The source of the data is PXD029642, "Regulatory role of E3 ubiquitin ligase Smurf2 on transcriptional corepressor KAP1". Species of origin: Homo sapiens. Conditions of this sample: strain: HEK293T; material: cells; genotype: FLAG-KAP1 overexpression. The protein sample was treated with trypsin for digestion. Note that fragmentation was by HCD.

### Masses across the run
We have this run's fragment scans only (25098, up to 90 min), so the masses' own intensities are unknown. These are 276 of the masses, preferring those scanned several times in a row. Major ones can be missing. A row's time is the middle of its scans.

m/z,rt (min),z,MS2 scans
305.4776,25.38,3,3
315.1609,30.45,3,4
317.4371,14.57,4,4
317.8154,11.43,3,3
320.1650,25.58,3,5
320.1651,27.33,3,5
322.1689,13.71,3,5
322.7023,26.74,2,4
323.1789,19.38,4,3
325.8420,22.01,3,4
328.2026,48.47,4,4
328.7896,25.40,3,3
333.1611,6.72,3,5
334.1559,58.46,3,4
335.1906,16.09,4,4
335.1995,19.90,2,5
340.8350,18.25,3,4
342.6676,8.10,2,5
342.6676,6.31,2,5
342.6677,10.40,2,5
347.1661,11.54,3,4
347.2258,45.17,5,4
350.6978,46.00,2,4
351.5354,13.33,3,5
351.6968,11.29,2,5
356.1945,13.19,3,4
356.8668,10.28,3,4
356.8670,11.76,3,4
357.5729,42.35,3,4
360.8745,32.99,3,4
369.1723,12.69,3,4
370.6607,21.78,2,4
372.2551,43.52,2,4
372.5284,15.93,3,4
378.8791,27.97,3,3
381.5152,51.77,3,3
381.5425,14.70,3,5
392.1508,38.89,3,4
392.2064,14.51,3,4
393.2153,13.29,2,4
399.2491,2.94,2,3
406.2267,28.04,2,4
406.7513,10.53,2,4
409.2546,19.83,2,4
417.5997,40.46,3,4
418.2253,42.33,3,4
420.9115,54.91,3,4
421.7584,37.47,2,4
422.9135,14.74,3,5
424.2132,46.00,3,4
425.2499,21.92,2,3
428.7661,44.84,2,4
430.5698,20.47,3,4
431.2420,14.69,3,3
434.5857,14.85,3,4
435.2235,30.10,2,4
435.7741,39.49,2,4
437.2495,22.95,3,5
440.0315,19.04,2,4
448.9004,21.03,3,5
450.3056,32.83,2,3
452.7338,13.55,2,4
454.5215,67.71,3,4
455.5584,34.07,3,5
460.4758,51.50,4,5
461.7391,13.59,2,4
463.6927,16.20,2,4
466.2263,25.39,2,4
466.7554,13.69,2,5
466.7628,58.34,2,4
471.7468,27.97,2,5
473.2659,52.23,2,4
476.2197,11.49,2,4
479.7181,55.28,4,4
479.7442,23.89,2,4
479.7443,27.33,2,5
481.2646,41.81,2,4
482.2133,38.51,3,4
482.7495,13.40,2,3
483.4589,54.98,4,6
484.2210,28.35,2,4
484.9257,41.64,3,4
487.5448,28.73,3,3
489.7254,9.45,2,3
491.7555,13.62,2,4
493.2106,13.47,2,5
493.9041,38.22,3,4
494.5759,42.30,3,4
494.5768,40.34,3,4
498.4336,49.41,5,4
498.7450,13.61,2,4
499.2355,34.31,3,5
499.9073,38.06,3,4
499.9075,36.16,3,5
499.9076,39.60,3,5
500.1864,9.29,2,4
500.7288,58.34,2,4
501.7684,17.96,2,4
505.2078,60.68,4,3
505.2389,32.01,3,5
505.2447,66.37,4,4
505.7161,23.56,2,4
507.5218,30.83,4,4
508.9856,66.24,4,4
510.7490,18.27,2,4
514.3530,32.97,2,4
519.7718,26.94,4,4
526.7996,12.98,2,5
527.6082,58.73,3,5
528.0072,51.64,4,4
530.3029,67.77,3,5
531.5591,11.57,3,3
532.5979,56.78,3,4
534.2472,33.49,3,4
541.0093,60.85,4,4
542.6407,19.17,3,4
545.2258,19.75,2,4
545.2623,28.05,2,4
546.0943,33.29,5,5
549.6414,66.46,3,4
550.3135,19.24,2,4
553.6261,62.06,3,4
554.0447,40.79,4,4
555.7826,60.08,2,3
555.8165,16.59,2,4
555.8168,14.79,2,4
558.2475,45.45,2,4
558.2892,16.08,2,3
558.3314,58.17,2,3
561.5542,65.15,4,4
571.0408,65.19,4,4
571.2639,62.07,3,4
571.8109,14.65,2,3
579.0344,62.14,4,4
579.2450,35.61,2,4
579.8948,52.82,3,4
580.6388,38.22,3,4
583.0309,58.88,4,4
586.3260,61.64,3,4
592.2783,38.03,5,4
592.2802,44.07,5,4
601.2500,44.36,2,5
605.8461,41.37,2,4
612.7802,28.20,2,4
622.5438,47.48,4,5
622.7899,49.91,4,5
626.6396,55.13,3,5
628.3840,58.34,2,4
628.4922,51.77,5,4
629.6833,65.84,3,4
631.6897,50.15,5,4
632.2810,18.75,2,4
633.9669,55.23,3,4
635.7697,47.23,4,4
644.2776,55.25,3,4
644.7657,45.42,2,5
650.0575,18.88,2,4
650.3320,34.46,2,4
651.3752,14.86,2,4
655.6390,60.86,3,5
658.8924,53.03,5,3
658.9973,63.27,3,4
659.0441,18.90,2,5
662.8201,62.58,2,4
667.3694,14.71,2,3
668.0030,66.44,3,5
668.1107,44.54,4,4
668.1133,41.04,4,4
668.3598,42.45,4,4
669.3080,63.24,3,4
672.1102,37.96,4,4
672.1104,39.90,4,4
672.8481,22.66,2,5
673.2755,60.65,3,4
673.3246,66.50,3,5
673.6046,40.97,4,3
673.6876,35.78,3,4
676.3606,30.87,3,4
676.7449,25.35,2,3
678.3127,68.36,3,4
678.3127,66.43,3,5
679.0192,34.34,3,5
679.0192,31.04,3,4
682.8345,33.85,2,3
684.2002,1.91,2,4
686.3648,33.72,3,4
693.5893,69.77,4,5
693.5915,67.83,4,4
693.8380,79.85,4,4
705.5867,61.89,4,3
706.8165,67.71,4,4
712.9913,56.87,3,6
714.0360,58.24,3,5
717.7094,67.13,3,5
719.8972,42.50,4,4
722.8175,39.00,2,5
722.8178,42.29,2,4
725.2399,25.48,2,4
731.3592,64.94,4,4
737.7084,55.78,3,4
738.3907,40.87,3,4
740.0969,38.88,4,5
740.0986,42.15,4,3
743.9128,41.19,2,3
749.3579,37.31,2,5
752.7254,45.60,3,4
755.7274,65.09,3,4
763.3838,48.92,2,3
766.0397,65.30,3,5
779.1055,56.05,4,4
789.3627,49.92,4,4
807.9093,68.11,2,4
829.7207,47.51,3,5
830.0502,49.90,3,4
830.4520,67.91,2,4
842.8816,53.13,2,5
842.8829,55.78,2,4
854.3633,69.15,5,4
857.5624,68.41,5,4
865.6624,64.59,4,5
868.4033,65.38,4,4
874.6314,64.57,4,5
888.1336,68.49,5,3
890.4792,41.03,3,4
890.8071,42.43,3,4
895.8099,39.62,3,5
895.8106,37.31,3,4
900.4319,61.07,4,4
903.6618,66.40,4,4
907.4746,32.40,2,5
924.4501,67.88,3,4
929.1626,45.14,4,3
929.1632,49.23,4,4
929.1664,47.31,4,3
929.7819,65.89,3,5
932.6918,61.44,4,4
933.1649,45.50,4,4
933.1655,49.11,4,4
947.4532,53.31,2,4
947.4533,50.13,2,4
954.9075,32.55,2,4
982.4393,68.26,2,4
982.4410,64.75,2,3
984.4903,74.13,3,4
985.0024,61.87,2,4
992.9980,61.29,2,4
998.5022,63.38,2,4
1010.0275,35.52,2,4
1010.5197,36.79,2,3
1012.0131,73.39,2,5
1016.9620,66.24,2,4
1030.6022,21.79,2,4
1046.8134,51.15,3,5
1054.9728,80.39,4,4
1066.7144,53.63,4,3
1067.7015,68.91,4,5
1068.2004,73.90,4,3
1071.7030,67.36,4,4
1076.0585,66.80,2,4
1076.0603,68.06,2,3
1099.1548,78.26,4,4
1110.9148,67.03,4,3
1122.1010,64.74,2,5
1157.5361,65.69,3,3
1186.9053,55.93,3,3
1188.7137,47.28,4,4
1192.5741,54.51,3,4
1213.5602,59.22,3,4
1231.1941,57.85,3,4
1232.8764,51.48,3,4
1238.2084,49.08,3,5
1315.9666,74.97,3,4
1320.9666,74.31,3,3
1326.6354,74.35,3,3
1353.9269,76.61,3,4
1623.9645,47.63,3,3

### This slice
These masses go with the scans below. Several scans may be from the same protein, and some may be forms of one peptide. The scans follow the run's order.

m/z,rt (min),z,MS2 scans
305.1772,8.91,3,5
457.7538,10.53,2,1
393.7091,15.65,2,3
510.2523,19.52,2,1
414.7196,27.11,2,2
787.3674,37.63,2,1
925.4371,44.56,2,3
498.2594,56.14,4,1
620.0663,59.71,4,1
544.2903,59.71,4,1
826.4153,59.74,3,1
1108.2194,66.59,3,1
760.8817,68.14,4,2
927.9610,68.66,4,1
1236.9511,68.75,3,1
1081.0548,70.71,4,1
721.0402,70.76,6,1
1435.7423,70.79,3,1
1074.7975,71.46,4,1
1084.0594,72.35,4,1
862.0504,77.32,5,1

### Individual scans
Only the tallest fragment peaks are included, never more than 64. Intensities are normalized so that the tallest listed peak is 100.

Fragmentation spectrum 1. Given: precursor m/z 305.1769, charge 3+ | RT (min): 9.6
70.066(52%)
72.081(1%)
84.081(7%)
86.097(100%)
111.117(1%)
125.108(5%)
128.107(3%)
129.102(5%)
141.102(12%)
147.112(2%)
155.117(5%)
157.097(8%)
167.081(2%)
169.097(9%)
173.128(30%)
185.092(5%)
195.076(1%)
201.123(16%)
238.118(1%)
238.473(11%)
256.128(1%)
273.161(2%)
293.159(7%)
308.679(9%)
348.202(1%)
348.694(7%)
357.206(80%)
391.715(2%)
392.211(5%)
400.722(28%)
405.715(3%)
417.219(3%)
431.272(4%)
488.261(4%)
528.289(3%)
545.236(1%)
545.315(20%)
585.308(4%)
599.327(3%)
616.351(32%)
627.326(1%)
Matches:
#1 LSPANQRK - high
Source protein: Transcription intermediary factor 1-beta (TRIM28, Q13263)
Fragment matches: 147.112 (y1) | 431.272 (y3) | 545.315 (y4) | 273.161 (y4++) | 616.351 (y5) | 308.679 (y5++) | 357.206 (y6++) | 238.473 (y6+++) | 400.722 (y7++) | 201.123 (b2) | 129.102 (y1-H2O) | 528.289 (y4-NH3) | 599.327 (y5-NH3) | 348.694 (y6-NH3++) | 391.715 (y7-H2O++) | 392.211 (y7-NH3++) | 173.128 (a2) | 141.102 (int. PA-CO) | 157.097 (int. SP-CO) | 167.081 (int. SP-H2O) | 169.097 (int. PA) | 185.092 (int. SP) | 238.118 (int. SPA-H2O) | 256.128 (int. SPA) | 70.066 (P immonium) | 84.081 (K-NH3 immonium) | 86.097 (L/I immonium)

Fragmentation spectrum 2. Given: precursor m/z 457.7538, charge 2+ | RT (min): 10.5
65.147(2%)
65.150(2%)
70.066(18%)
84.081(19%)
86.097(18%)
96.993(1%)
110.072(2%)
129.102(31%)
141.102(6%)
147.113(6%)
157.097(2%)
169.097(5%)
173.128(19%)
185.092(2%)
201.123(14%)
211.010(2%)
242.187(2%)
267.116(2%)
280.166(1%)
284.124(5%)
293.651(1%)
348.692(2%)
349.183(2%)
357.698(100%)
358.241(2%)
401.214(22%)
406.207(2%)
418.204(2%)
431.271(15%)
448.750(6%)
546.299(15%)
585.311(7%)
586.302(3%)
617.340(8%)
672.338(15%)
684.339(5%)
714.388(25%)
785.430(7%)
Against scan 1, this peptide measures about 0.98 Da heavier. Shared peaks include that scan's b2, y1 and y3. Shifted by that mass, divided by the ion's charge: scan 1's y4 to 546.299, y5 to 617.340, y6++ to 357.698, y7++ to 401.214.
Matches:
#1 LSPAN[+0.9840]QRK - high
Source protein: Transcription intermediary factor 1-beta (TRIM28, Q13263)
Fragment matches: 147.113 (y1) | 431.271 (y3) | 546.299 (y4) | 617.340 (y5) | 714.388 (y6) | 357.698 (y6++) | 401.214 (y7++) | 201.123 (b2) | 129.102 (y1-H2O) | 349.183 (y6-NH3++) | 280.166 (b3-H2O) | 173.128 (a2) | 448.750 (parent-H2O++) | 141.102 (int. PA-CO) | 157.097 (int. SP-CO) | 169.097 (int. PA) | 185.092 (int. SP) | 284.124 (int. PAN[+0.9840]) | 70.066 (P immonium) | 84.081 (K-NH3 immonium) | 86.097 (L/I immonium)

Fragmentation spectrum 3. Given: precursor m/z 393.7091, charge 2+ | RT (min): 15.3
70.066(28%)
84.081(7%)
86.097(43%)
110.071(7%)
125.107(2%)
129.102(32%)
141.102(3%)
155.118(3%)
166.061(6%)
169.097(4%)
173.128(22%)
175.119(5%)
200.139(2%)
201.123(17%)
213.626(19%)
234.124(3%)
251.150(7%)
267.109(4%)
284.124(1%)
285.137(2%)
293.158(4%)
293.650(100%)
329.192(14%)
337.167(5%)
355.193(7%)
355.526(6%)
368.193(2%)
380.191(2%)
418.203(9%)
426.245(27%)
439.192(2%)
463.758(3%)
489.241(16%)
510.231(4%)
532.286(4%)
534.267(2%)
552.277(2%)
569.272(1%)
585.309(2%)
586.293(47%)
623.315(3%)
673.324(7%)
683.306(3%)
Compared with scan 2, this peptide measures about 128.09 Da lighter. The peaks in common include that scan's b2. Moved by the same mass, divided by the ion's charge: scan 2's y4 to 418.203 (y3 here), y5 to 489.241 (y4 here), y6 to 586.293 (y5 here), y6++ to 293.650 (y5++ here), y7++ to 337.167 (y6++ here).
Matches:
#1 LSPANQ[+0.9840]R - moderate
#2 LSPAN[+0.9840]QR - very low
Same sequence; the site is what is uncertain.
Source protein: Transcription intermediary factor 1-beta (TRIM28, Q13263)
Fragment matches (first sequence): 175.119 (y1) | 418.203 (y3) | 489.241 (y4) | 586.293 (y5) | 293.650 (y5++) | 673.324 (y6) | 337.167 (y6++) | 201.123 (b2) | 569.272 (y5-NH3) | 285.137 (y5-NH3++) | 173.128 (a2) | 141.102 (int. PA-CO) | 169.097 (int. PA) | 70.066 (P immonium) | 86.097 (L/I immonium)

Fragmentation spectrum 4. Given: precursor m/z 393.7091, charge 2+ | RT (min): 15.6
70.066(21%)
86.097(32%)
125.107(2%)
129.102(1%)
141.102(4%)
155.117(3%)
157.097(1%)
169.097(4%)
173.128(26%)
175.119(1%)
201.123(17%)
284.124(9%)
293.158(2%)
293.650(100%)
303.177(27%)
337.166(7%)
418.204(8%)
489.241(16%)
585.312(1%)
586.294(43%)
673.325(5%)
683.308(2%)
Relative to scan 2, the neutral mass is about 128.09 Da lighter. Shared peaks include scan 2's b2. Moved by the same mass, divided by the ion's charge: that scan's y3 to 303.177 (y2 here), y4 to 418.204 (y3 here), y5 to 489.241 (y4 here), y6 to 586.294 (y5 here), y6++ to 293.650 (y5++ here).
Matches:
#1 LSPAN[+0.9840]QR - very high
Source protein: Transcription intermediary factor 1-beta (TRIM28, Q13263)
Fragment matches: 175.119 (y1) | 303.177 (y2) | 418.204 (y3) | 489.241 (y4) | 586.294 (y5) | 293.650 (y5++) | 673.325 (y6) | 337.166 (y6++) | 201.123 (b2) | 173.128 (a2) | 141.102 (int. PA-CO) | 169.097 (int. PA) | 284.124 (int. PAN[+0.9840]) | 70.066 (P immonium) | 86.097 (L/I immonium)

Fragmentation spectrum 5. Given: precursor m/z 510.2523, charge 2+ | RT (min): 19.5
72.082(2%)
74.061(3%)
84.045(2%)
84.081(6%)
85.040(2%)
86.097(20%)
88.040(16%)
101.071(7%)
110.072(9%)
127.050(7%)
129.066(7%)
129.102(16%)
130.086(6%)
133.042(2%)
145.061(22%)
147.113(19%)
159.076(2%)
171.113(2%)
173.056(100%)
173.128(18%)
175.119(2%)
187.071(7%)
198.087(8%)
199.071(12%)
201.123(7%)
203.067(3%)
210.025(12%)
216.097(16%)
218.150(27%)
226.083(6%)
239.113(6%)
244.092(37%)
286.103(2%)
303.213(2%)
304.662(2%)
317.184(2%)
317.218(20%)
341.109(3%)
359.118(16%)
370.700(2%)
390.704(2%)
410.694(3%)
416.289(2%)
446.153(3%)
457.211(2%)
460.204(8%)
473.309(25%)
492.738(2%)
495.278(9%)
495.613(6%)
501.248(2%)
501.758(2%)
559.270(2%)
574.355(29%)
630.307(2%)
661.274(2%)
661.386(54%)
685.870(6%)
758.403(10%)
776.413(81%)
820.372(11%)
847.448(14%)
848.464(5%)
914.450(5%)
Matches:
#1 DGADSTGVVAK - very high
Source protein: Transcription intermediary factor 1-beta (TRIM28, Q13263)
Fragment matches: 147.113 (y1) | 218.150 (y2) | 317.218 (y3) | 416.289 (y4) | 473.309 (y5) | 574.355 (y6) | 661.386 (y7) | 776.413 (y8) | 847.448 (y9) | 173.056 (b2) | 244.092 (b3) | 359.118 (b4) | 446.153 (b5) | 129.102 (y1-H2O) | 130.086 (y1-NH3) | 201.123 (y2-NH3) | 758.403 (y8-H2O) | 226.083 (b3-H2O) | 341.109 (b4-H2O) | 88.040 (a1) | 145.061 (a2) | 216.097 (a3) | 501.248 (parent-H2O++) | 101.071 (int. GA-CO) | 129.066 (int. GA) | 159.076 (int. TG) | 171.113 (int. VA) | 187.071 (int. AD) | 203.067 (int. DS) | 72.082 (V immonium) | 74.061 (T immonium) | 84.081 (K-NH3 immonium)

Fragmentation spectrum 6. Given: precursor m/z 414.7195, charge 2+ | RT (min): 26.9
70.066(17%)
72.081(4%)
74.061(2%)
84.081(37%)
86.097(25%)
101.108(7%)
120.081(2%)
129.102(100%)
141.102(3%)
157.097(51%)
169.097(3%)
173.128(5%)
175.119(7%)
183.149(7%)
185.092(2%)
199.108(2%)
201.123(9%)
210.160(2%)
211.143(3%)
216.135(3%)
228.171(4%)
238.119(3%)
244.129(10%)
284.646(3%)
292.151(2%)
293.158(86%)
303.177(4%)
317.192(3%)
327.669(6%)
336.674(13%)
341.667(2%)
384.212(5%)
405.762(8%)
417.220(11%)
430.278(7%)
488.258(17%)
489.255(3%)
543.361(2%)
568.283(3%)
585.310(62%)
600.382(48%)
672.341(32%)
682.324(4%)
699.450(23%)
Matches:
#1 [+43.0058]-LSPANQR - high
Source protein: Transcription intermediary factor 1-beta (TRIM28, Q13263)
Fragment matches: 175.119 (y1) | 303.177 (y2) | 417.220 (y3) | 488.258 (y4) | 585.310 (y5) | 293.158 (y5++) | 672.341 (y6) | 336.674 (y6++) | 157.097 (b1) | 244.129 (b2) | 568.283 (y5-NH3) | 284.646 (y5-NH3++) | 327.669 (y6-H2O++) | 129.102 (a1) | 216.135 (a2) | 141.102 (int. PA-CO) | 169.097 (int. PA) | 185.092 (int. SP) | 70.066 (P immonium) | 86.097 (L/I immonium)

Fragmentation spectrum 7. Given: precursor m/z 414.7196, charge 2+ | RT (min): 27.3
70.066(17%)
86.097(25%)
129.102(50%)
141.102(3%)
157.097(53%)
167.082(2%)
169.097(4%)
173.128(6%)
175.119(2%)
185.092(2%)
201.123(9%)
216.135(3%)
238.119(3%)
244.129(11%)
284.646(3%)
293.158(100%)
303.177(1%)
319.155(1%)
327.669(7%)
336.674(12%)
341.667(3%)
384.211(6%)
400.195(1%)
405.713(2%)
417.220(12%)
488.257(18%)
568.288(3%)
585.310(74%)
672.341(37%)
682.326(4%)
The same precursor as scan 6 and at about the same time. Recurring here: scan 6's y1, y2, y3, y4, y5, y5++, y6 and y6++.
Matches:
#1 [+43.0058]-LSPANQR - high
Source protein: Transcription intermediary factor 1-beta (TRIM28, Q13263)
Fragment matches: 175.119 (y1) | 303.177 (y2) | 417.220 (y3) | 488.257 (y4) | 585.310 (y5) | 293.158 (y5++) | 672.341 (y6) | 336.674 (y6++) | 157.097 (b1) | 244.129 (b2) | 400.195 (y3-NH3) | 568.288 (y5-NH3) | 284.646 (y5-NH3++) | 327.669 (y6-H2O++) | 129.102 (a1) | 216.135 (a2) | 405.713 (parent-H2O++) | 141.102 (int. PA-CO) | 167.082 (int. SP-H2O) | 169.097 (int. PA) | 185.092 (int. SP) | 70.066 (P immonium) | 86.097 (L/I immonium)

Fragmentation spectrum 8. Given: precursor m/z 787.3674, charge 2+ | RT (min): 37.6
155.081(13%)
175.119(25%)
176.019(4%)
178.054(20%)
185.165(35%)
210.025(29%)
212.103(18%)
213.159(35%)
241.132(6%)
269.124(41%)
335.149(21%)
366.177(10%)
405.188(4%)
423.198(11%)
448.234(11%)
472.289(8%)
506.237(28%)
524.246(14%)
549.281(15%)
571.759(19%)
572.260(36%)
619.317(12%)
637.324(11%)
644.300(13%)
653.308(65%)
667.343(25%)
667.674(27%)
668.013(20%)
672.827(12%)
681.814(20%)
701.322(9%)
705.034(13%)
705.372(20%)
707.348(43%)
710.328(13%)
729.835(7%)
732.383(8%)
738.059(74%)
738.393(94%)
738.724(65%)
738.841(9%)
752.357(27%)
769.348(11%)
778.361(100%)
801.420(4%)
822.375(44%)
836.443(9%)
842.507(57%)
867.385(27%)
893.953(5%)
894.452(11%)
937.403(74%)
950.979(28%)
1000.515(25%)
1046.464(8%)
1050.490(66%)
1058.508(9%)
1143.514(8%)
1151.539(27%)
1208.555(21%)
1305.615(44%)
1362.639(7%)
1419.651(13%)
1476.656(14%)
Matches:
#1 PGGGPGTLDDSATIC[+57.0215]R - very high
Source protein: Transcription intermediary factor 1-beta (TRIM28, Q13263)
Fragment matches: 175.119 (y1) | 335.149 (y2) | 448.234 (y3) | 549.281 (y4) | 707.348 (y6) | 822.375 (y7) | 937.403 (y8) | 1050.490 (y9) | 1151.539 (y10) | 1208.555 (y11) | 1305.615 (y12) | 653.308 (y12++) | 1362.639 (y13) | 681.814 (y13++) | 1419.651 (y14) | 710.328 (y14++) | 738.841 (y15++) | 155.081 (b2) | 212.103 (b3) | 269.124 (b4) | 366.177 (b5) | 423.198 (b6) | 524.246 (b7) | 637.324 (b8) | 752.357 (b9) | 867.385 (b10) | 644.300 (y12-H2O++) | 701.322 (y14-H2O++) | 729.835 (y15-H2O++) | 405.188 (b6-H2O) | 506.237 (b7-H2O) | 619.317 (b8-H2O) | 778.361 (parent-H2O++)

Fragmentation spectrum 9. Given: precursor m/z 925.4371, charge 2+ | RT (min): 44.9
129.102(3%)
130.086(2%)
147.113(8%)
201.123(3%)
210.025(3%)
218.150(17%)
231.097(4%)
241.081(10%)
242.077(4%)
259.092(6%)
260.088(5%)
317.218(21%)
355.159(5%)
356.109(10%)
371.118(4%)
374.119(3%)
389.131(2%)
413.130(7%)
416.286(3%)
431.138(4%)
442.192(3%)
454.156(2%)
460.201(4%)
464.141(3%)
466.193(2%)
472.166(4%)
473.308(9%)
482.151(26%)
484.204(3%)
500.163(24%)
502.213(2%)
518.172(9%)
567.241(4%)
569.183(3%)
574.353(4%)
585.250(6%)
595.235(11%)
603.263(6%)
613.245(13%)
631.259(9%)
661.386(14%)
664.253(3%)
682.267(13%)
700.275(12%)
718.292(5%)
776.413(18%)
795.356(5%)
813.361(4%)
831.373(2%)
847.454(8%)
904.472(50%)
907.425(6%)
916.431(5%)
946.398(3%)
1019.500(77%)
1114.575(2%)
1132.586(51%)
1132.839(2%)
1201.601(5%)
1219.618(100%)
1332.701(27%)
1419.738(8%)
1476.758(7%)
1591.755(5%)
Compared with scan 5, this peptide measures about 830.37 Da heavier. Recurring here: that scan's y2, y3, y4, y5, y6, y7, y8 and y9.
Matches:
#1 EEDGSLSLDGADSTGVVAK - very high
Source protein: Transcription intermediary factor 1-beta (TRIM28, Q13263)
Fragment matches: 147.113 (y1) | 218.150 (y2) | 317.218 (y3) | 416.286 (y4) | 473.308 (y5) | 574.353 (y6) | 661.386 (y7) | 776.413 (y8) | 847.454 (y9) | 904.472 (y10) | 1019.500 (y11) | 1132.586 (y12) | 1219.618 (y13) | 1332.701 (y14) | 1419.738 (y15) | 1476.758 (y16) | 259.092 (b2) | 374.119 (b3) | 431.138 (b4) | 518.172 (b5) | 631.259 (b6) | 718.292 (b7) | 831.373 (b8) | 946.398 (b9) | 129.102 (y1-H2O) | 130.086 (y1-NH3) | 201.123 (y2-NH3) | 1114.575 (y12-H2O) | 1201.601 (y13-H2O) | 241.081 (b2-H2O) | 356.109 (b3-H2O) | 413.130 (b4-H2O) | 500.163 (b5-H2O) | 613.245 (b6-H2O) | 700.275 (b7-H2O) | 813.361 (b8-H2O) | 231.097 (a2) | 603.263 (a6) | 916.431 (parent-H2O++) | 242.077 (int. DGS-H2O) | 260.088 (int. DGS) | 389.131 (int. EDGS)

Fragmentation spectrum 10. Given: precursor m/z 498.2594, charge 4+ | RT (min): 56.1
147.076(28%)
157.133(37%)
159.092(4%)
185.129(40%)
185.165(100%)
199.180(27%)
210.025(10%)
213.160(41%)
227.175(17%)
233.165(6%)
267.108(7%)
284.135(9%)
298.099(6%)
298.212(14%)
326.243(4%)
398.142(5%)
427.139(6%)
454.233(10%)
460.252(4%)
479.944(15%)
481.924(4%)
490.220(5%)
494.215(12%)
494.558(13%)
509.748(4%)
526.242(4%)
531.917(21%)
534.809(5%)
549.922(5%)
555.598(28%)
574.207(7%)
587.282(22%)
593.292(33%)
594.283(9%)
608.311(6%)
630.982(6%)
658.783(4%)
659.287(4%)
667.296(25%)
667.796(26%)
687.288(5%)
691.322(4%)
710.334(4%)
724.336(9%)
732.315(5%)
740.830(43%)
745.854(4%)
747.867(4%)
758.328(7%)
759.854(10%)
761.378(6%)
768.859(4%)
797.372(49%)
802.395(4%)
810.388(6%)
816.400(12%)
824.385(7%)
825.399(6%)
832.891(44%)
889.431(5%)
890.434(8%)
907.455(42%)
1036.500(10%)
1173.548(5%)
Matches:
#1 VLLALFC[+57.0215]HEPC[+57.0215]RPLHQ - very high
Source protein: Transcription intermediary factor 1-beta (TRIM28, Q13263)
Fragment matches: 147.076 (y1) | 284.135 (y2) | 907.455 (y7) | 454.233 (y7++) | 1036.500 (y8) | 1173.548 (y9) | 587.282 (y9++) | 667.296 (y10++) | 740.830 (y11++) | 797.372 (y12++) | 531.917 (y12+++) | 832.891 (y13++) | 555.598 (y13+++) | 889.431 (y14++) | 593.292 (y14+++) | 630.982 (y15+++) | 213.160 (b2) | 326.243 (b3) | 267.108 (y2-NH3) | 890.434 (y7-NH3) | 509.748 (y8-H2O++) | 658.783 (y10-NH3++) | 732.315 (y11-NH3++) | 824.385 (y13-NH3++) | 185.165 (a2) | 157.133 (int. LA-CO) | 185.129 (int. LA) | 199.180 (int. LL-CO) | 227.175 (int. LL) | 298.212 (int. LLA) | 427.139 (int. C[+57.0215]HE) | 574.207 (int. FC[+57.0215]HE) | 659.287 (y10-NH3++ M+1) | 667.796 (y10++ M+1)

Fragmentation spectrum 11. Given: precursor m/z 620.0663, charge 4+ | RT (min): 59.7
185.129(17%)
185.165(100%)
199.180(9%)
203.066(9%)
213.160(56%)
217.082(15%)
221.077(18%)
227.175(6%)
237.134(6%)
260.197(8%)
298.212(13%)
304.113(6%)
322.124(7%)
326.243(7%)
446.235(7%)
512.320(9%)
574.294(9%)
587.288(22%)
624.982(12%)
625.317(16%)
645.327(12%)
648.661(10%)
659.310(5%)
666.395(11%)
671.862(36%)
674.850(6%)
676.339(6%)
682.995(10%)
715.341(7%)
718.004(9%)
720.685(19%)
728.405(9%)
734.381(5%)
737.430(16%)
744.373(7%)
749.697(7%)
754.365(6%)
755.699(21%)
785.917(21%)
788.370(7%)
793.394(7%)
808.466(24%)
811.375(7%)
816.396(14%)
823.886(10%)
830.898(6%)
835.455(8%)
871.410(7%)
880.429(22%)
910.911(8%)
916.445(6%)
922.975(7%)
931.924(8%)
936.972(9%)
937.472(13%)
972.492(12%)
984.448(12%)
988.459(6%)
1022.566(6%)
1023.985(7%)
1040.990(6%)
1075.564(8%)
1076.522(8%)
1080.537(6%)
Compared with scan 10, the neutral mass is about 487.23 Da heavier. Recurring here: that scan's b2 and b3. Shifted by that mass, divided by the ion's charge: scan 10's y9++ to 830.898 (y14++ here), y10++ to 910.911 (y15++ here), y11++ to 984.448 (y16++ here), y12++ to 1040.990 (y17++ here), y13+++ to 718.004 (y18+++ here).
Matches:
#1 VLLALFC[+57.0215]HEPC[+57.0215]RPLHQLATDS - high
Source protein: Transcription intermediary factor 1-beta (TRIM28, Q13263)
Fragment matches: 221.077 (y2) | 322.124 (y3) | 830.898 (y14++) | 910.911 (y15++) | 984.448 (y16++) | 1040.990 (y17++) | 718.004 (y18+++) | 755.699 (y19+++) | 793.394 (y20+++) | 213.160 (b2) | 326.243 (b3) | 203.066 (y2-H2O) | 304.113 (y3-H2O) | 185.165 (a2) | 298.212 (int. LLA)

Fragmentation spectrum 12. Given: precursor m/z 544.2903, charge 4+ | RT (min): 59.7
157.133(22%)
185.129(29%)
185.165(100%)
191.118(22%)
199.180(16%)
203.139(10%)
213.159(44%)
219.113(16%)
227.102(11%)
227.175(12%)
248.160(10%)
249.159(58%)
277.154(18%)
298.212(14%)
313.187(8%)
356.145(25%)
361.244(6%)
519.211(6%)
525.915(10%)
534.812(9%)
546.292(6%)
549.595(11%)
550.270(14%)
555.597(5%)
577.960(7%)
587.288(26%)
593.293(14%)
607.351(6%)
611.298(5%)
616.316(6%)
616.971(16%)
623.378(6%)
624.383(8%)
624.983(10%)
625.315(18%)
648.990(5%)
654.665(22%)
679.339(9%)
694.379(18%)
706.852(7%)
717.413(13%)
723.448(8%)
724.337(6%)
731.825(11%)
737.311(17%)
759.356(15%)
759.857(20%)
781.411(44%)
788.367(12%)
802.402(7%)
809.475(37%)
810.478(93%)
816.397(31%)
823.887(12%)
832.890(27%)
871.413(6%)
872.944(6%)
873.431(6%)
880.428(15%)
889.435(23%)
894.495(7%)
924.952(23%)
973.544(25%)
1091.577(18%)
Compared with scan 10, this peptide measures about 184.12 Da heavier. Shared peaks include scan 10's b2. Shifted by that mass, divided by the ion's charge: that scan's y7 to 1091.577 (y9 here), y7++ to 546.292 (y9++ here), y9++ to 679.339 (y11++ here), y10++ to 759.356 (y12++ here), y11++ to 832.890 (y13++ here).
Matches:
#1 VLLALFC[+57.0215]HEPC[+57.0215]RPLHQLA - high
Source protein: Transcription intermediary factor 1-beta (TRIM28, Q13263)
Fragment matches: 203.139 (y2) | 1091.577 (y9) | 546.292 (y9++) | 679.339 (y11++) | 759.356 (y12++) | 832.890 (y13++) | 555.597 (y13+++) | 889.435 (y14++) | 593.293 (y14+++) | 924.952 (y15++) | 616.971 (y15+++) | 654.665 (y16+++) | 213.159 (b2) | 185.129 (y2-H2O) | 313.187 (y3-H2O) | 823.887 (y13-H2O++) | 880.428 (y14-H2O++) | 185.165 (a2) | 298.212 (int. LLA) | 759.857 (y12++ M+1)

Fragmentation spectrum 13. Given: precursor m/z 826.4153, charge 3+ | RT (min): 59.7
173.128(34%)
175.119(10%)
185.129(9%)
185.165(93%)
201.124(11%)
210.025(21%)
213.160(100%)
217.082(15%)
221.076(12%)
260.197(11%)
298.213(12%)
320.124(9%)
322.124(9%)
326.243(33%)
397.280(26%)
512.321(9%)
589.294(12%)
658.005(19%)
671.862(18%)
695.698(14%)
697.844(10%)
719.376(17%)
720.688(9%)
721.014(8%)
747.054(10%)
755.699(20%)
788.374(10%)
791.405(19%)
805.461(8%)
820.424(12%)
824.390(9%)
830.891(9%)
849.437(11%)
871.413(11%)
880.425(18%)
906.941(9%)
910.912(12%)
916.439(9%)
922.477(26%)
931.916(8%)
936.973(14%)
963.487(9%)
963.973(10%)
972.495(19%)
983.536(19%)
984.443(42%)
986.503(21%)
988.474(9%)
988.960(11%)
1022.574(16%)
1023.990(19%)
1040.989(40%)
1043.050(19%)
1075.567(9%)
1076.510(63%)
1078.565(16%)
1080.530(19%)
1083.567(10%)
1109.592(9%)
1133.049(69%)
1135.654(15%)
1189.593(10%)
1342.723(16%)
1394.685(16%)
Same neutral mass as scan 11, in a different charge state and at about the same time. Recurring here: scan 11's b3, y2, y3, y14++, y15++, y16++, y17++ and y19+++.
Matches:
#1 VLLALFC[+57.0215]HEPC[+57.0215]RPLHQLATDS - very high
Source protein: Transcription intermediary factor 1-beta (TRIM28, Q13263)
Fragment matches: 221.076 (y2) | 322.124 (y3) | 1394.685 (y12) | 697.844 (y12++) | 830.891 (y14++) | 910.912 (y15++) | 984.443 (y16++) | 1040.989 (y17++) | 1076.510 (y18++) | 1133.049 (y19++) | 755.699 (y19+++) | 1189.593 (y20++) | 213.160 (b2) | 326.243 (b3) | 397.280 (b4) | 1083.567 (b9) | 922.477 (b15++) | 986.503 (b16++) | 1043.050 (b17++) | 1078.565 (b18++) | 963.487 (y9-H2O) | 185.165 (a2) | 185.129 (int. LA) | 217.082 (int. TD) | 298.213 (int. LLA)

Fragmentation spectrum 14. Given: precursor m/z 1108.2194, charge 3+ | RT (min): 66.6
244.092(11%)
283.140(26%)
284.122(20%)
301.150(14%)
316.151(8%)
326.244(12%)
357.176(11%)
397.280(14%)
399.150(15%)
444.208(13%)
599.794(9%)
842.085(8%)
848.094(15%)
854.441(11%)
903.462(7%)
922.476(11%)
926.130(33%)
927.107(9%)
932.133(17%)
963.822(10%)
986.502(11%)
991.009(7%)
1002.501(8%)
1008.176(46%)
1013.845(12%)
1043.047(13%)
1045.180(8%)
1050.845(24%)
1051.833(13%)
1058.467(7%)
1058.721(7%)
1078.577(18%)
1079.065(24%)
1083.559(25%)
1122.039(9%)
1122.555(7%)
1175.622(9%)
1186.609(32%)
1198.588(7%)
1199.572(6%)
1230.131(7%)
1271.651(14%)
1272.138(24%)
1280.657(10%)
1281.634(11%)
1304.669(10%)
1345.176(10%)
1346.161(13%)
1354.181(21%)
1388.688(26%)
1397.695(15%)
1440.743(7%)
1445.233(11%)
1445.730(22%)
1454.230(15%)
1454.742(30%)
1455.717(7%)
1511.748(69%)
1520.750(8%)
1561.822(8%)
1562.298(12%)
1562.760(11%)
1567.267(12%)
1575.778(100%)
Relative to scan 13, the neutral mass is about 845.41 Da heavier. The peaks in common include that scan's b3, b4, b9, b15++, b16++, b17++ and b18++.
Matches:
#1 VLLALFC[+57.0215]HEPC[+57.0215]RPLHQLATDSTFSLDQPG - very high
Source protein: Transcription intermediary factor 1-beta (TRIM28, Q13263)
Fragment matches: 301.150 (y3) | 326.244 (b3) | 397.280 (b4) | 1083.559 (b9) | 922.476 (b15++) | 986.502 (b16++) | 1043.047 (b17++) | 1078.577 (b18++) | 1186.609 (b20++) | 1230.131 (b21++) | 1280.657 (b22++) | 1354.181 (b23++) | 1397.695 (b24++) | 1454.230 (b25++) | 1511.748 (b26++) | 1575.778 (b27++) | 283.140 (y3-H2O) | 284.122 (y3-NH3) | 399.150 (y4-NH3) | 1271.651 (b22-H2O++) | 1272.138 (b22-NH3++) | 1345.176 (b23-H2O++) | 1388.688 (b24-H2O++) | 1445.233 (b25-H2O++) | 1445.730 (b25-NH3++) | 1567.267 (b27-NH3++) | 244.092 (int. DQ) | 316.151 (int. SLD) | 357.176 (int. LDQ) | 444.208 (int. SLDQ) | 1454.742 (b25++ M+1)

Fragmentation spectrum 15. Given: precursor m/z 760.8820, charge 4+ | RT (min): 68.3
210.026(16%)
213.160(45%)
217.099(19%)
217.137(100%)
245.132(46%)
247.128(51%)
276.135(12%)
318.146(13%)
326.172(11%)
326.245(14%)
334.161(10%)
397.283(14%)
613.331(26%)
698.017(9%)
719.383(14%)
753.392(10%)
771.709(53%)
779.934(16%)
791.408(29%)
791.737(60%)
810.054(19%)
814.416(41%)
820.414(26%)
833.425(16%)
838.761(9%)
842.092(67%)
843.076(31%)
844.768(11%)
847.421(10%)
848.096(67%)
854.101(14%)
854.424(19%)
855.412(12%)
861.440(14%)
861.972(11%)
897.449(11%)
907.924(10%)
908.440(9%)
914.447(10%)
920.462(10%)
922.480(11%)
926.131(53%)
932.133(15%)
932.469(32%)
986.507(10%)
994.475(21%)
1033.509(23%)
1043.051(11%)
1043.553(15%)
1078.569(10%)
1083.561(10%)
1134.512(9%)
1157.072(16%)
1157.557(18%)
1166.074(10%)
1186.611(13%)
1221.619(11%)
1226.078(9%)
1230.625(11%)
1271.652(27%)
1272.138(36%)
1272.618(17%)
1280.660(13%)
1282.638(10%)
Against scan 14, this peptide measures about 282.14 Da lighter. The peaks in common include that scan's b4, b9, b15++, b16++, b17++, b18++, b20++ and b22++.
Matches:
#1 VLLALFC[+57.0215]HEPC[+57.0215]RPLHQLATDSTFSLD - very high
Source protein: Transcription intermediary factor 1-beta (TRIM28, Q13263)
Fragment matches: 247.128 (y2) | 334.161 (y3) | 213.160 (b2) | 326.245 (b3) | 397.283 (b4) | 1083.561 (b9) | 922.480 (b15++) | 986.507 (b16++) | 1043.051 (b17++) | 1078.569 (b18++) | 719.383 (b18+++) | 1186.611 (b20++) | 791.408 (b20+++) | 820.414 (b21+++) | 1280.660 (b22++) | 854.101 (b22+++) | 932.133 (b24+++) | 1221.619 (b21-NH3++) | 1271.652 (b22-H2O++) | 1272.138 (b22-NH3++) | 791.737 (b20+++ M+1) | 932.469 (b24+++ M+1) | 1043.553 (b17++ M+1)

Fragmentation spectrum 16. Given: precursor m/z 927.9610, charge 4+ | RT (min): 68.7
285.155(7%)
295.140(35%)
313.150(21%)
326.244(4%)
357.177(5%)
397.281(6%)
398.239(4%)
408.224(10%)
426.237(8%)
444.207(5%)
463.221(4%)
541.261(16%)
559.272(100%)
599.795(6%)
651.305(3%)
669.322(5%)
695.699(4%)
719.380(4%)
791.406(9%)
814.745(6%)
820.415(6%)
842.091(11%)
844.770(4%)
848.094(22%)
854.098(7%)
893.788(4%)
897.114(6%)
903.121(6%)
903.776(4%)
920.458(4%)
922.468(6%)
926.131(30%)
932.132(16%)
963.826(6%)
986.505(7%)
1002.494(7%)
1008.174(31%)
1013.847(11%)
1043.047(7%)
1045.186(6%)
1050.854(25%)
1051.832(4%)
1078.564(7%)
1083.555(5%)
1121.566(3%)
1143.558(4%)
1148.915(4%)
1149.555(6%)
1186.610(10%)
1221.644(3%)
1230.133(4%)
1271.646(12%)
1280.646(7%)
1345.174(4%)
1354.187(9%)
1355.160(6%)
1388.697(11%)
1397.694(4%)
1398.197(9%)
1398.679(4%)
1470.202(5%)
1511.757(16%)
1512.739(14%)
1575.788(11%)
Relative to scan 14, the neutral mass is about 386.18 Da heavier. Shared peaks include scan 14's b17++, b18++, b20++, b22++, b23++, b24++, b26++ and b27++.
Matches:
#1 VLLALFC[+57.0215]HEPC[+57.0215]RPLHQLATDSTFSLDQPGGTLD - high
Source protein: Transcription intermediary factor 1-beta (TRIM28, Q13263)
Fragment matches: 559.272 (y6) | 326.244 (b3) | 397.281 (b4) | 986.505 (b16++) | 1043.047 (b17++) | 695.699 (b17+++) | 1078.564 (b18++) | 719.380 (b18+++) | 1186.610 (b20++) | 791.406 (b20+++) | 820.415 (b21+++) | 1280.646 (b22++) | 854.098 (b22+++) | 1354.187 (b23++) | 903.121 (b23+++) | 1397.694 (b24++) | 932.132 (b24+++) | 1511.757 (b26++) | 1008.174 (b26+++) | 1575.788 (b27++) | 1050.854 (b27+++) | 444.207 (y5-H2O) | 541.261 (y6-H2O) | 669.322 (y7-H2O) | 1271.646 (b22-H2O++) | 1345.174 (b23-H2O++) | 1388.697 (b24-H2O++) | 313.150 (int. PGGT) | 357.177 (int. LDQ) | 426.237 (int. PGGTL) | 463.221 (int. FSLD) | 1398.197 (b24++ M+1)

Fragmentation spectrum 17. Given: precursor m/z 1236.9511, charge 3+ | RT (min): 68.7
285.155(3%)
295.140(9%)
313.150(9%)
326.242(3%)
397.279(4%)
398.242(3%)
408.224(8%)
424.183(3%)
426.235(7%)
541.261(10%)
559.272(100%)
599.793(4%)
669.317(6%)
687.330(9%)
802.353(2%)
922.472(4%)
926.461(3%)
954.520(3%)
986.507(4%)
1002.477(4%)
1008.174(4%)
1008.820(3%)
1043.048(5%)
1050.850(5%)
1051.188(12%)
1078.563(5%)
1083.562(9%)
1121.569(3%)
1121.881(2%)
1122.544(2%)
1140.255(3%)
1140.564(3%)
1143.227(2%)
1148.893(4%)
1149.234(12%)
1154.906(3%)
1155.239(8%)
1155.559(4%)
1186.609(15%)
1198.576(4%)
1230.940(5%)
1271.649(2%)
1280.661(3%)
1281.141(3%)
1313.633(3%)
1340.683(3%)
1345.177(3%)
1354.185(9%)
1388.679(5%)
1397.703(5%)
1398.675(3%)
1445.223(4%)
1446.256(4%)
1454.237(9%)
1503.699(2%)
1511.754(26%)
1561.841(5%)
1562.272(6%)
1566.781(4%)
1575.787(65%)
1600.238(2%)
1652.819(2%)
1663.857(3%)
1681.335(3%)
The same neutral mass as scan 16, at another charge and at about the same time. Shared peaks include that scan's b18++, b20++, b22++, b23++, b24++, b26++, b27++ and y6.
Matches:
#1 VLLALFC[+57.0215]HEPC[+57.0215]RPLHQLATDSTFSLDQPGGTLD - very high
Source protein: Transcription intermediary factor 1-beta (TRIM28, Q13263)
Fragment matches: 559.272 (y6) | 687.330 (y7) | 802.353 (y8) | 1002.477 (y10) | 1313.633 (y24++) | 1600.238 (y28++) | 326.242 (b3) | 397.279 (b4) | 954.520 (b8) | 1083.562 (b9) | 922.472 (b15++) | 986.507 (b16++) | 1043.048 (b17++) | 1078.563 (b18++) | 1186.609 (b20++) | 1280.661 (b22++) | 1354.185 (b23++) | 1397.703 (b24++) | 1454.237 (b25++) | 1511.754 (b26++) | 1575.787 (b27++) | 1652.819 (b29++) | 1681.335 (b30++) | 541.261 (y6-H2O) | 669.317 (y7-H2O) | 1271.649 (b22-H2O++) | 1345.177 (b23-H2O++) | 1388.679 (b24-H2O++) | 1445.223 (b25-H2O++) | 1566.781 (b27-H2O++) | 1230.940 (parent-H2O+++) | 313.150 (int. PGGT) | 426.235 (int. PGGTL)

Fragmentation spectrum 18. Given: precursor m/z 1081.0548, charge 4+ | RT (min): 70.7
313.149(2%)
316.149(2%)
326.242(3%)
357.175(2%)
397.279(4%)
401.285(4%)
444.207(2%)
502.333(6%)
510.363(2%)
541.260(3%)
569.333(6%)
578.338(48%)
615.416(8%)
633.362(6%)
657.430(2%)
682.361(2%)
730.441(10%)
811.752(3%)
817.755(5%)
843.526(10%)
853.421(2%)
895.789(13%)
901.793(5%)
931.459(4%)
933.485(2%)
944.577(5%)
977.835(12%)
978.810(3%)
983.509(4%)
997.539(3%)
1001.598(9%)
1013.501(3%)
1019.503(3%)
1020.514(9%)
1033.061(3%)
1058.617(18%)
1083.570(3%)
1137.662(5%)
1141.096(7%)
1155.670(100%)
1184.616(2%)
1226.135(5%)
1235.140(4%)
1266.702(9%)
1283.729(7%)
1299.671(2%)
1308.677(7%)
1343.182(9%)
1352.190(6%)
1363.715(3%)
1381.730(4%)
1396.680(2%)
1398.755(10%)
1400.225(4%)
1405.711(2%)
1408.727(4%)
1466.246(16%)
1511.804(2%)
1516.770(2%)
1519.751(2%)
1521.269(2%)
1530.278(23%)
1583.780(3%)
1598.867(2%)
Matches:
#1 VLLALFC[+57.0215]HEPC[+57.0215]RPLH[+15.9949]QLATDSTFSLDQPGGTLDLTLIR - very low
#2 VLLALFC[+57.0215]HEP[+15.9949]C[+57.0215]RPLHQLATDSTFSLDQPGGTLDLTLIR - very low
#3 VLLALFC[+57.0215]HEPC[+57.0215]RP[+15.9949]LHQLATDSTFSLDQPGGTLDLTLIR - very low
#4 VLLALFC[+57.0215]H[+15.9949]EPC[+57.0215]RPLHQLATDSTFSLDQPGGTLDLTLIR - very low
Same sequence; the site is what is uncertain.
Source protein: Transcription intermediary factor 1-beta (TRIM28, Q13263), if the peptide is right
Fragment matches (first sequence): 401.285 (y3) | 502.333 (y4) | 615.416 (y5) | 730.441 (y6) | 843.526 (y7) | 944.577 (y8) | 1001.598 (y9) | 1058.617 (y10) | 1155.670 (y11) | 578.338 (y11++) | 1283.729 (y12) | 1398.755 (y13) | 1598.867 (y15) | 326.242 (b3) | 397.279 (b4) | 510.363 (b5) | 657.430 (b6) | 1083.570 (b9) | 1519.751 (b26++) | 1013.501 (b26+++) | 1583.780 (b27++) | 1137.662 (y11-H2O) | 569.333 (y11-H2O++) | 1266.702 (y12-NH3) | 633.362 (y12-H2O++) | 1381.730 (y13-NH3) | 1396.680 (b24-H2O++) | 313.149 (int. PGGT) | 316.149 (int. SLD) | 357.175 (int. LDQ) | 444.207 (int. SLDQ) | 541.260 (int. PGGTLD)

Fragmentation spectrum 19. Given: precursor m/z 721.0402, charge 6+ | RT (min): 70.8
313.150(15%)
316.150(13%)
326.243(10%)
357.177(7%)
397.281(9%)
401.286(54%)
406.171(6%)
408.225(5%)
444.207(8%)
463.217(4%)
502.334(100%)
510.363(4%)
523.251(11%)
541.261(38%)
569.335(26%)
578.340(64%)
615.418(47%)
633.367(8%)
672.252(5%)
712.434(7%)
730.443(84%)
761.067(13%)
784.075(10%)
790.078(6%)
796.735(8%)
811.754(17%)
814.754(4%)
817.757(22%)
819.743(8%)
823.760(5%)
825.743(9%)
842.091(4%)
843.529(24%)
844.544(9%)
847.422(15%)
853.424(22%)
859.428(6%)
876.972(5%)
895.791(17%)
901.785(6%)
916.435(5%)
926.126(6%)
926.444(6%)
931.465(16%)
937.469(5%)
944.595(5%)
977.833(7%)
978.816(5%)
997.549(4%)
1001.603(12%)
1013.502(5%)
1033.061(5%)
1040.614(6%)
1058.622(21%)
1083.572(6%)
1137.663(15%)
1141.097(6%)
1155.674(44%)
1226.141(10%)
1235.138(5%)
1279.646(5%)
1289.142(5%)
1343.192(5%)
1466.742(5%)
Matches:
#1 VLLALFC[+57.0215]HEPC[+57.0215]RPLH[+15.9949]QLATDSTFSLDQPGGTLDLTLIR - very low
#2 VLLALFC[+57.0215]HEP[+15.9949]C[+57.0215]RPLHQLATDSTFSLDQPGGTLDLTLIR - very low
#3 VLLALFC[+57.0215]HEPC[+57.0215]RP[+15.9949]LHQLATDSTFSLDQPGGTLDLTLIR - very low
Same sequence; the site is what is uncertain.
Source protein: Transcription intermediary factor 1-beta (TRIM28, Q13263), if the peptide is right
Fragment matches (first sequence): 401.286 (y3) | 502.334 (y4) | 615.418 (y5) | 730.443 (y6) | 843.529 (y7) | 1001.603 (y9) | 1058.622 (y10) | 1155.674 (y11) | 578.340 (y11++) | 326.243 (b3) | 397.281 (b4) | 510.363 (b5) | 1083.572 (b9) | 796.735 (b20+++) | 825.743 (b21+++) | 859.428 (b22+++) | 937.469 (b24+++) | 1013.502 (b26+++) | 712.434 (y6-H2O) | 1040.614 (y10-H2O) | 1137.663 (y11-H2O) | 569.335 (y11-H2O++) | 633.367 (y12-H2O++) | 1279.646 (b22-H2O++) | 313.150 (int. PGGT) | 316.150 (int. SLD) | 357.177 (int. LDQ) | 444.207 (int. SLDQ) | 463.217 (int. FSLD) | 541.261 (int. PGGTLD)

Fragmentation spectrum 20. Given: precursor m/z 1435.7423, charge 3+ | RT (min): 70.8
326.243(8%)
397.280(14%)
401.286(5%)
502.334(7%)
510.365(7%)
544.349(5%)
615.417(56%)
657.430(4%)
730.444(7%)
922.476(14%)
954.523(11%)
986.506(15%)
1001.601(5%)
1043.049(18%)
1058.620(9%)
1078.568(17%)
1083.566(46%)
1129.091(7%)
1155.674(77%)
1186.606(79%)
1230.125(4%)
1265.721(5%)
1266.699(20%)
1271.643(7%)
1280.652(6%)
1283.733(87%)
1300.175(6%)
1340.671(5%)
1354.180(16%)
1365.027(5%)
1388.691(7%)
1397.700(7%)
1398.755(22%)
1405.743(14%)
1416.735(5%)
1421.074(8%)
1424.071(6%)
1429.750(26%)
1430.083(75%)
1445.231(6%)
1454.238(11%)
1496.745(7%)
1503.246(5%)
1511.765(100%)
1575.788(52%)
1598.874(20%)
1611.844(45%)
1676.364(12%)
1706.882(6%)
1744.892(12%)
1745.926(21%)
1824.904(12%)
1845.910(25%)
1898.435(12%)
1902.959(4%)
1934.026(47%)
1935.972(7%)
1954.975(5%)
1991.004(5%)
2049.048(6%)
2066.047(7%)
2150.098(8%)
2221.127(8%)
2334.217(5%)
Relative to scan 17, this peptide measures about 596.37 Da heavier. Shared peaks include scan 17's b18++, b20++, b22++, b23++, b24++, b25++, b26++ and b27++. Shifted by that mass, divided by the ion's charge: scan 17's y8 to 1398.755 (y13 here), y10 to 1598.874 (y15 here), y24++ to 1611.844 (y29++ here), y28++ to 1898.435 (y33++ here).
Matches:
#1 VLLALFC[+57.0215]HEPC[+57.0215]RPLHQLATDSTFSLDQPGGTLDLTLIR - very high
Source protein: Transcription intermediary factor 1-beta (TRIM28, Q13263)
Fragment matches: 401.286 (y3) | 502.334 (y4) | 615.417 (y5) | 730.444 (y6) | 1001.601 (y9) | 1058.620 (y10) | 1155.674 (y11) | 1283.733 (y12) | 1398.755 (y13) | 1598.874 (y15) | 1745.926 (y16) | 1934.026 (y18) | 2049.048 (y19) | 2150.098 (y20) | 2221.127 (y21) | 2334.217 (y22) | 1300.175 (y24++) | 1611.844 (y29++) | 1676.364 (y30++) | 1744.892 (y31++) | 1824.904 (y32++) | 1898.435 (y33++) | 1954.975 (y34++) | 1365.027 (y36+++) | 326.243 (b3) | 397.280 (b4) | 510.365 (b5) | 657.430 (b6) | 954.523 (b8) | 1083.566 (b9) | 1496.745 (b12) | 1706.882 (b14) | 922.476 (b15++) | 986.506 (b16++) | 1043.049 (b17++) | 1078.568 (b18++) | 1129.091 (b19++) | 1186.606 (b20++) | 1230.125 (b21++) | 1280.652 (b22++) | 1354.180 (b23++) | 1397.700 (b24++) | 1454.238 (b25++) | 1511.765 (b26++) | 1575.788 (b27++) | 1845.910 (b33++) | 2066.047 (b37++) | 1265.721 (y12-H2O) | 1266.699 (y12-NH3) | 1271.643 (b22-H2O++) | 1388.691 (b24-H2O++) | 1445.231 (b25-H2O++) | 1503.246 (b26-NH3++) | 1429.750 (parent-H2O+++) | 1430.083 (parent-NH3+++)

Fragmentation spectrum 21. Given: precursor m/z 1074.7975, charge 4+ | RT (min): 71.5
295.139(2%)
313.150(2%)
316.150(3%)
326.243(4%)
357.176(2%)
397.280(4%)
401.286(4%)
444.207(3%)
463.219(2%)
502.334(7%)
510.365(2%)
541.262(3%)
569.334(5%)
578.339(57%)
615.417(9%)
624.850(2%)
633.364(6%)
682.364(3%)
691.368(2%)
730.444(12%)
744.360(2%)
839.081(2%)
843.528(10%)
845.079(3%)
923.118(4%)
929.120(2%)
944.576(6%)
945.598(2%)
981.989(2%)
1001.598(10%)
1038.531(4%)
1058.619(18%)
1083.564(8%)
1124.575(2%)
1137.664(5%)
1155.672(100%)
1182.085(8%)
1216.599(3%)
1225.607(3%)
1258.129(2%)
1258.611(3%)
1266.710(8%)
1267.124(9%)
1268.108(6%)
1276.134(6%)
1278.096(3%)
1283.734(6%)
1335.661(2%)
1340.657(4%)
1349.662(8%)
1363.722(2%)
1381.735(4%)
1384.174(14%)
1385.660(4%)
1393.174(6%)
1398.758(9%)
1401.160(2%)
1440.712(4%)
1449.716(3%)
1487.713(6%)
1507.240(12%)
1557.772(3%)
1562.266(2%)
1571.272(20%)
Relative to scan 20, this peptide measures about 9.04 Da lighter. Recurring here: scan 20's y4, y5, y6, y9, y10, y11, y12 and y13. Moved by the same mass, divided by the ion's charge: that scan's b12 to 1487.713, b16++ to 981.989, b17++ to 1038.531, b19++ to 1124.575, b20++ to 1182.085.
Matches:
#1 VLLALFC[+57.0215]HEPC[+47.9847]RPLHQLATDSTFSLDQPGGTLDLTLIR - high
Source protein: Transcription intermediary factor 1-beta (TRIM28, Q13263)
Fragment matches: 401.286 (y3) | 502.334 (y4) | 615.417 (y5) | 730.444 (y6) | 843.528 (y7) | 944.576 (y8) | 1001.598 (y9) | 1058.619 (y10) | 1155.672 (y11) | 578.339 (y11++) | 1283.734 (y12) | 1398.758 (y13) | 326.243 (b3) | 397.280 (b4) | 510.365 (b5) | 1083.564 (b9) | 1487.713 (b12) | 744.360 (b12++) | 981.989 (b16++) | 1038.531 (b17++) | 1124.575 (b19++) | 1182.085 (b20++) | 1225.607 (b21++) | 1276.134 (b22++) | 1349.662 (b23++) | 1393.174 (b24++) | 929.120 (b24+++) | 1449.716 (b25++) | 1507.240 (b26++) | 1571.272 (b27++) | 1137.664 (y11-H2O) | 569.334 (y11-H2O++) | 1266.710 (y12-NH3) | 633.364 (y12-H2O++) | 1381.735 (y13-NH3) | 691.368 (y13-NH3++) | 1216.599 (b21-H2O++) | 1267.124 (b22-H2O++) | 1340.657 (b23-H2O++) | 1384.174 (b24-H2O++) | 1440.712 (b25-H2O++) | 1562.266 (b27-H2O++) | 313.150 (int. PGGT) | 316.150 (int. SLD) | 357.176 (int. LDQ) | 444.207 (int. SLDQ) | 463.219 (int. FSLD) | 541.262 (int. PGGTLD)

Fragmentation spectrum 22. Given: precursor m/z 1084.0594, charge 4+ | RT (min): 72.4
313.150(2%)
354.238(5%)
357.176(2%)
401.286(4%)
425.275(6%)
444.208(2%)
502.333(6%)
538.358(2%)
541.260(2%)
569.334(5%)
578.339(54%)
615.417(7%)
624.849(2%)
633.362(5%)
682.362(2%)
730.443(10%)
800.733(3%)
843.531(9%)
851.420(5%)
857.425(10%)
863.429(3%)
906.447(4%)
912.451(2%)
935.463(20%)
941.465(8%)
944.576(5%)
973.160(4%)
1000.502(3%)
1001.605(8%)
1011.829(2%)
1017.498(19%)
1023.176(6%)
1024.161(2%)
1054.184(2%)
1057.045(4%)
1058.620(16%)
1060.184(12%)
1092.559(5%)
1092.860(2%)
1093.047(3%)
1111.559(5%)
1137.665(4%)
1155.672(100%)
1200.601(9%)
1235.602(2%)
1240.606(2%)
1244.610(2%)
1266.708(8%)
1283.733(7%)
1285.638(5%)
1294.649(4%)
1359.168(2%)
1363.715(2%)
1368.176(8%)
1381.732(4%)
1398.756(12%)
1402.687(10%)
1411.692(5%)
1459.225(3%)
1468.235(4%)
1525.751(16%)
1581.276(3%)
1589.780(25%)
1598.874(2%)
Relative to scan 20, the neutral mass is about 28.00 Da heavier. Recurring here: that scan's y5, y6, y9, y10, y11, y12, y13 and y15. Shifted by that mass, divided by the ion's charge: scan 20's b3 to 354.238, b4 to 425.275, b5 to 538.358, b9 to 1111.559, b16++ to 1000.502.
Matches:
#1 [+27.9949]-VLLALFC[+57.0215]HEPC[+57.0215]RPLHQLATDSTFSLDQPGGTLDLTLIR - moderate
Source protein: Transcription intermediary factor 1-beta (TRIM28, Q13263), if the peptide is right
Fragment matches: 401.286 (y3) | 502.333 (y4) | 615.417 (y5) | 730.443 (y6) | 843.531 (y7) | 944.576 (y8) | 1001.605 (y9) | 1058.620 (y10) | 1155.672 (y11) | 578.339 (y11++) | 1283.733 (y12) | 1398.756 (y13) | 1598.874 (y15) | 354.238 (b3) | 425.275 (b4) | 538.358 (b5) | 1111.559 (b9) | 1000.502 (b16++) | 1057.045 (b17++) | 1092.559 (b18++) | 1200.601 (b20++) | 800.733 (b20+++) | 1294.649 (b22++) | 863.429 (b22+++) | 1368.176 (b23++) | 912.451 (b23+++) | 1411.692 (b24++) | 941.465 (b24+++) | 1468.235 (b25++) | 1525.751 (b26++) | 1017.498 (b26+++) | 1589.780 (b27++) | 1060.184 (b27+++) | 1137.665 (y11-H2O) | 569.334 (y11-H2O++) | 1266.708 (y12-NH3) | 633.362 (y12-H2O++) | 1381.732 (y13-NH3) | 1235.602 (b21-NH3++) | 1285.638 (b22-H2O++) | 1359.168 (b23-H2O++) | 1402.687 (b24-H2O++) | 1459.225 (b25-H2O++) | 313.150 (int. PGGT) | 357.176 (int. LDQ) | 444.208 (int. SLDQ) | 541.260 (int. PGGTLD)

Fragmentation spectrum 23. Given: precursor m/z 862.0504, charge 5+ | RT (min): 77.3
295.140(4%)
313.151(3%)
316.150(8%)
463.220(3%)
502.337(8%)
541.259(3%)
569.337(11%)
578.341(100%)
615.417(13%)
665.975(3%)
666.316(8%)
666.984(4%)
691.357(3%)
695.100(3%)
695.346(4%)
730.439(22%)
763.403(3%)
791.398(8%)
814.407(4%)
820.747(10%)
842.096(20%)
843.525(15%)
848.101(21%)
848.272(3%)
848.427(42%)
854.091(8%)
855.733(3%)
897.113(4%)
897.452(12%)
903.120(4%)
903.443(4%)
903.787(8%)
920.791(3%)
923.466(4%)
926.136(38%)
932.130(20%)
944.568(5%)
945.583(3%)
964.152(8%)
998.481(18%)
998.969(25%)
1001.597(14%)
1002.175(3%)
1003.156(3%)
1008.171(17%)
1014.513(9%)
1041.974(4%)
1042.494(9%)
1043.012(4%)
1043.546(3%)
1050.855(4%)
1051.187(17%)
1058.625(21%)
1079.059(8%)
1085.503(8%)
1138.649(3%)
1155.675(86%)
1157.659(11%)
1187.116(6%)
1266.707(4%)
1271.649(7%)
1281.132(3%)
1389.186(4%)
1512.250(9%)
Relative to scan 20, this peptide measures about 1.01 Da heavier. Recurring here: that scan's y4, y5, y6, y9, y10 and y11. Moved by the same mass, divided by the ion's charge: that scan's b17++ to 1043.546, b18++ to 1079.059, b20++ to 1187.116, b22++ to 1281.132, b26++ to 1512.250.
Matches:
#1 VLLALFC[+57.0215]HEPC[+57.0215]RPLHQ[+0.9840]LATDSTFSLDQPGGTLDLTLIR - moderate
Source protein: Transcription intermediary factor 1-beta (TRIM28, Q13263), if the peptide is right
Fragment matches: 502.337 (y4) | 615.417 (y5) | 730.439 (y6) | 843.525 (y7) | 944.568 (y8) | 1001.597 (y9) | 1058.625 (y10) | 1155.675 (y11) | 578.341 (y11++) | 1043.546 (b17++) | 1079.059 (b18++) | 1187.116 (b20++) | 820.747 (b21+++) | 1281.132 (b22++) | 903.443 (b23+++) | 1512.250 (b26++) | 1051.187 (b27+++) | 1138.649 (y11-NH3) | 569.337 (y11-H2O++) | 1266.707 (y12-NH3) | 691.357 (y13-NH3++) | 1389.186 (b24-H2O++) | 313.151 (int. PGGT) | 316.150 (int. SLD) | 463.220 (int. FSLD) | 541.259 (int. PGGTLD)

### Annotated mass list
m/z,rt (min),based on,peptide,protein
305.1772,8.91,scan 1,LSPANQRK,TRIM28
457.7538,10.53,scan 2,LSPAN[+0.9840]QRK,TRIM28
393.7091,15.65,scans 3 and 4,LSPAN[+0.9840]QR,TRIM28
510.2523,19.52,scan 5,DGADSTGVVAK,TRIM28
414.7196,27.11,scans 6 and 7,[+43.0058]-LSPANQR,TRIM28
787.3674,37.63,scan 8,PGGGPGTLDDSATIC[+57.0215]R,TRIM28
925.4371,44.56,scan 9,EEDGSLSLDGADSTGVVAK,TRIM28
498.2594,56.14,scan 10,VLLALFC[+57.0215]HEPC[+57.0215]RPLHQ,TRIM28
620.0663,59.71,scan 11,VLLALFC[+57.0215]HEPC[+57.0215]RPLHQLATDS,TRIM28
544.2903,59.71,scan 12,VLLALFC[+57.0215]HEPC[+57.0215]RPLHQLA,TRIM28
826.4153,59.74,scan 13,VLLALFC[+57.0215]HEPC[+57.0215]RPLHQLATDS,TRIM28
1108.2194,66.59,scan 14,VLLALFC[+57.0215]HEPC[+57.0215]RPLHQLATDSTFSLDQPG,TRIM28
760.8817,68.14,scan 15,VLLALFC[+57.0215]HEPC[+57.0215]RPLHQLATDSTFSLD,TRIM28
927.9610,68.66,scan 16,VLLALFC[+57.0215]HEPC[+57.0215]RPLHQLATDSTFSLDQPGGTLD,TRIM28
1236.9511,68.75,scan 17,VLLALFC[+57.0215]HEPC[+57.0215]RPLHQLATDSTFSLDQPGGTLD,TRIM28
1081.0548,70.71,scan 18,VLLALFC[+57.0215]HEPC[+57.0215]RPLH[+15.9949]QLATDSTFSLDQPGGTLDLTLIR (only a guess),"TRIM28, if the peptide is right"
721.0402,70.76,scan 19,VLLALFC[+57.0215]HEPC[+57.0215]RPLH[+15.9949]QLATDSTFSLDQPGGTLDLTLIR (only a guess),"TRIM28, if the peptide is right"
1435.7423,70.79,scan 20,VLLALFC[+57.0215]HEPC[+57.0215]RPLHQLATDSTFSLDQPGGTLDLTLIR,TRIM28
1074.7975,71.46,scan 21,VLLALFC[+57.0215]HEPC[+47.9847]RPLHQLATDSTFSLDQPGGTLDLTLIR,TRIM28
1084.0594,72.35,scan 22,[+27.9949]-VLLALFC[+57.0215]HEPC[+57.0215]RPLHQLATDSTFSLDQPGGTLDLTLIR (uncertain),"TRIM28, if the peptide is right"
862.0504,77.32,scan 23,VLLALFC[+57.0215]HEPC[+57.0215]RPLHQ[+0.9840]LATDSTFSLDQPGGTLDLTLIR (uncertain),"TRIM28, if the peptide is right"

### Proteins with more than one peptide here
- Scans 1, 2, 3, 4, 5, 6, 7, 8, 9, 10, 11, 12, 13, 14, 15, 16, 17, 20 and 21: 12 peptides of Transcription intermediary factor 1-beta (TRIM28, Q13263). These scans cover residues 614-629, 677-703 and 707-744 of its 835 residues. Scans 18, 19, 22 and 23 may belong here too.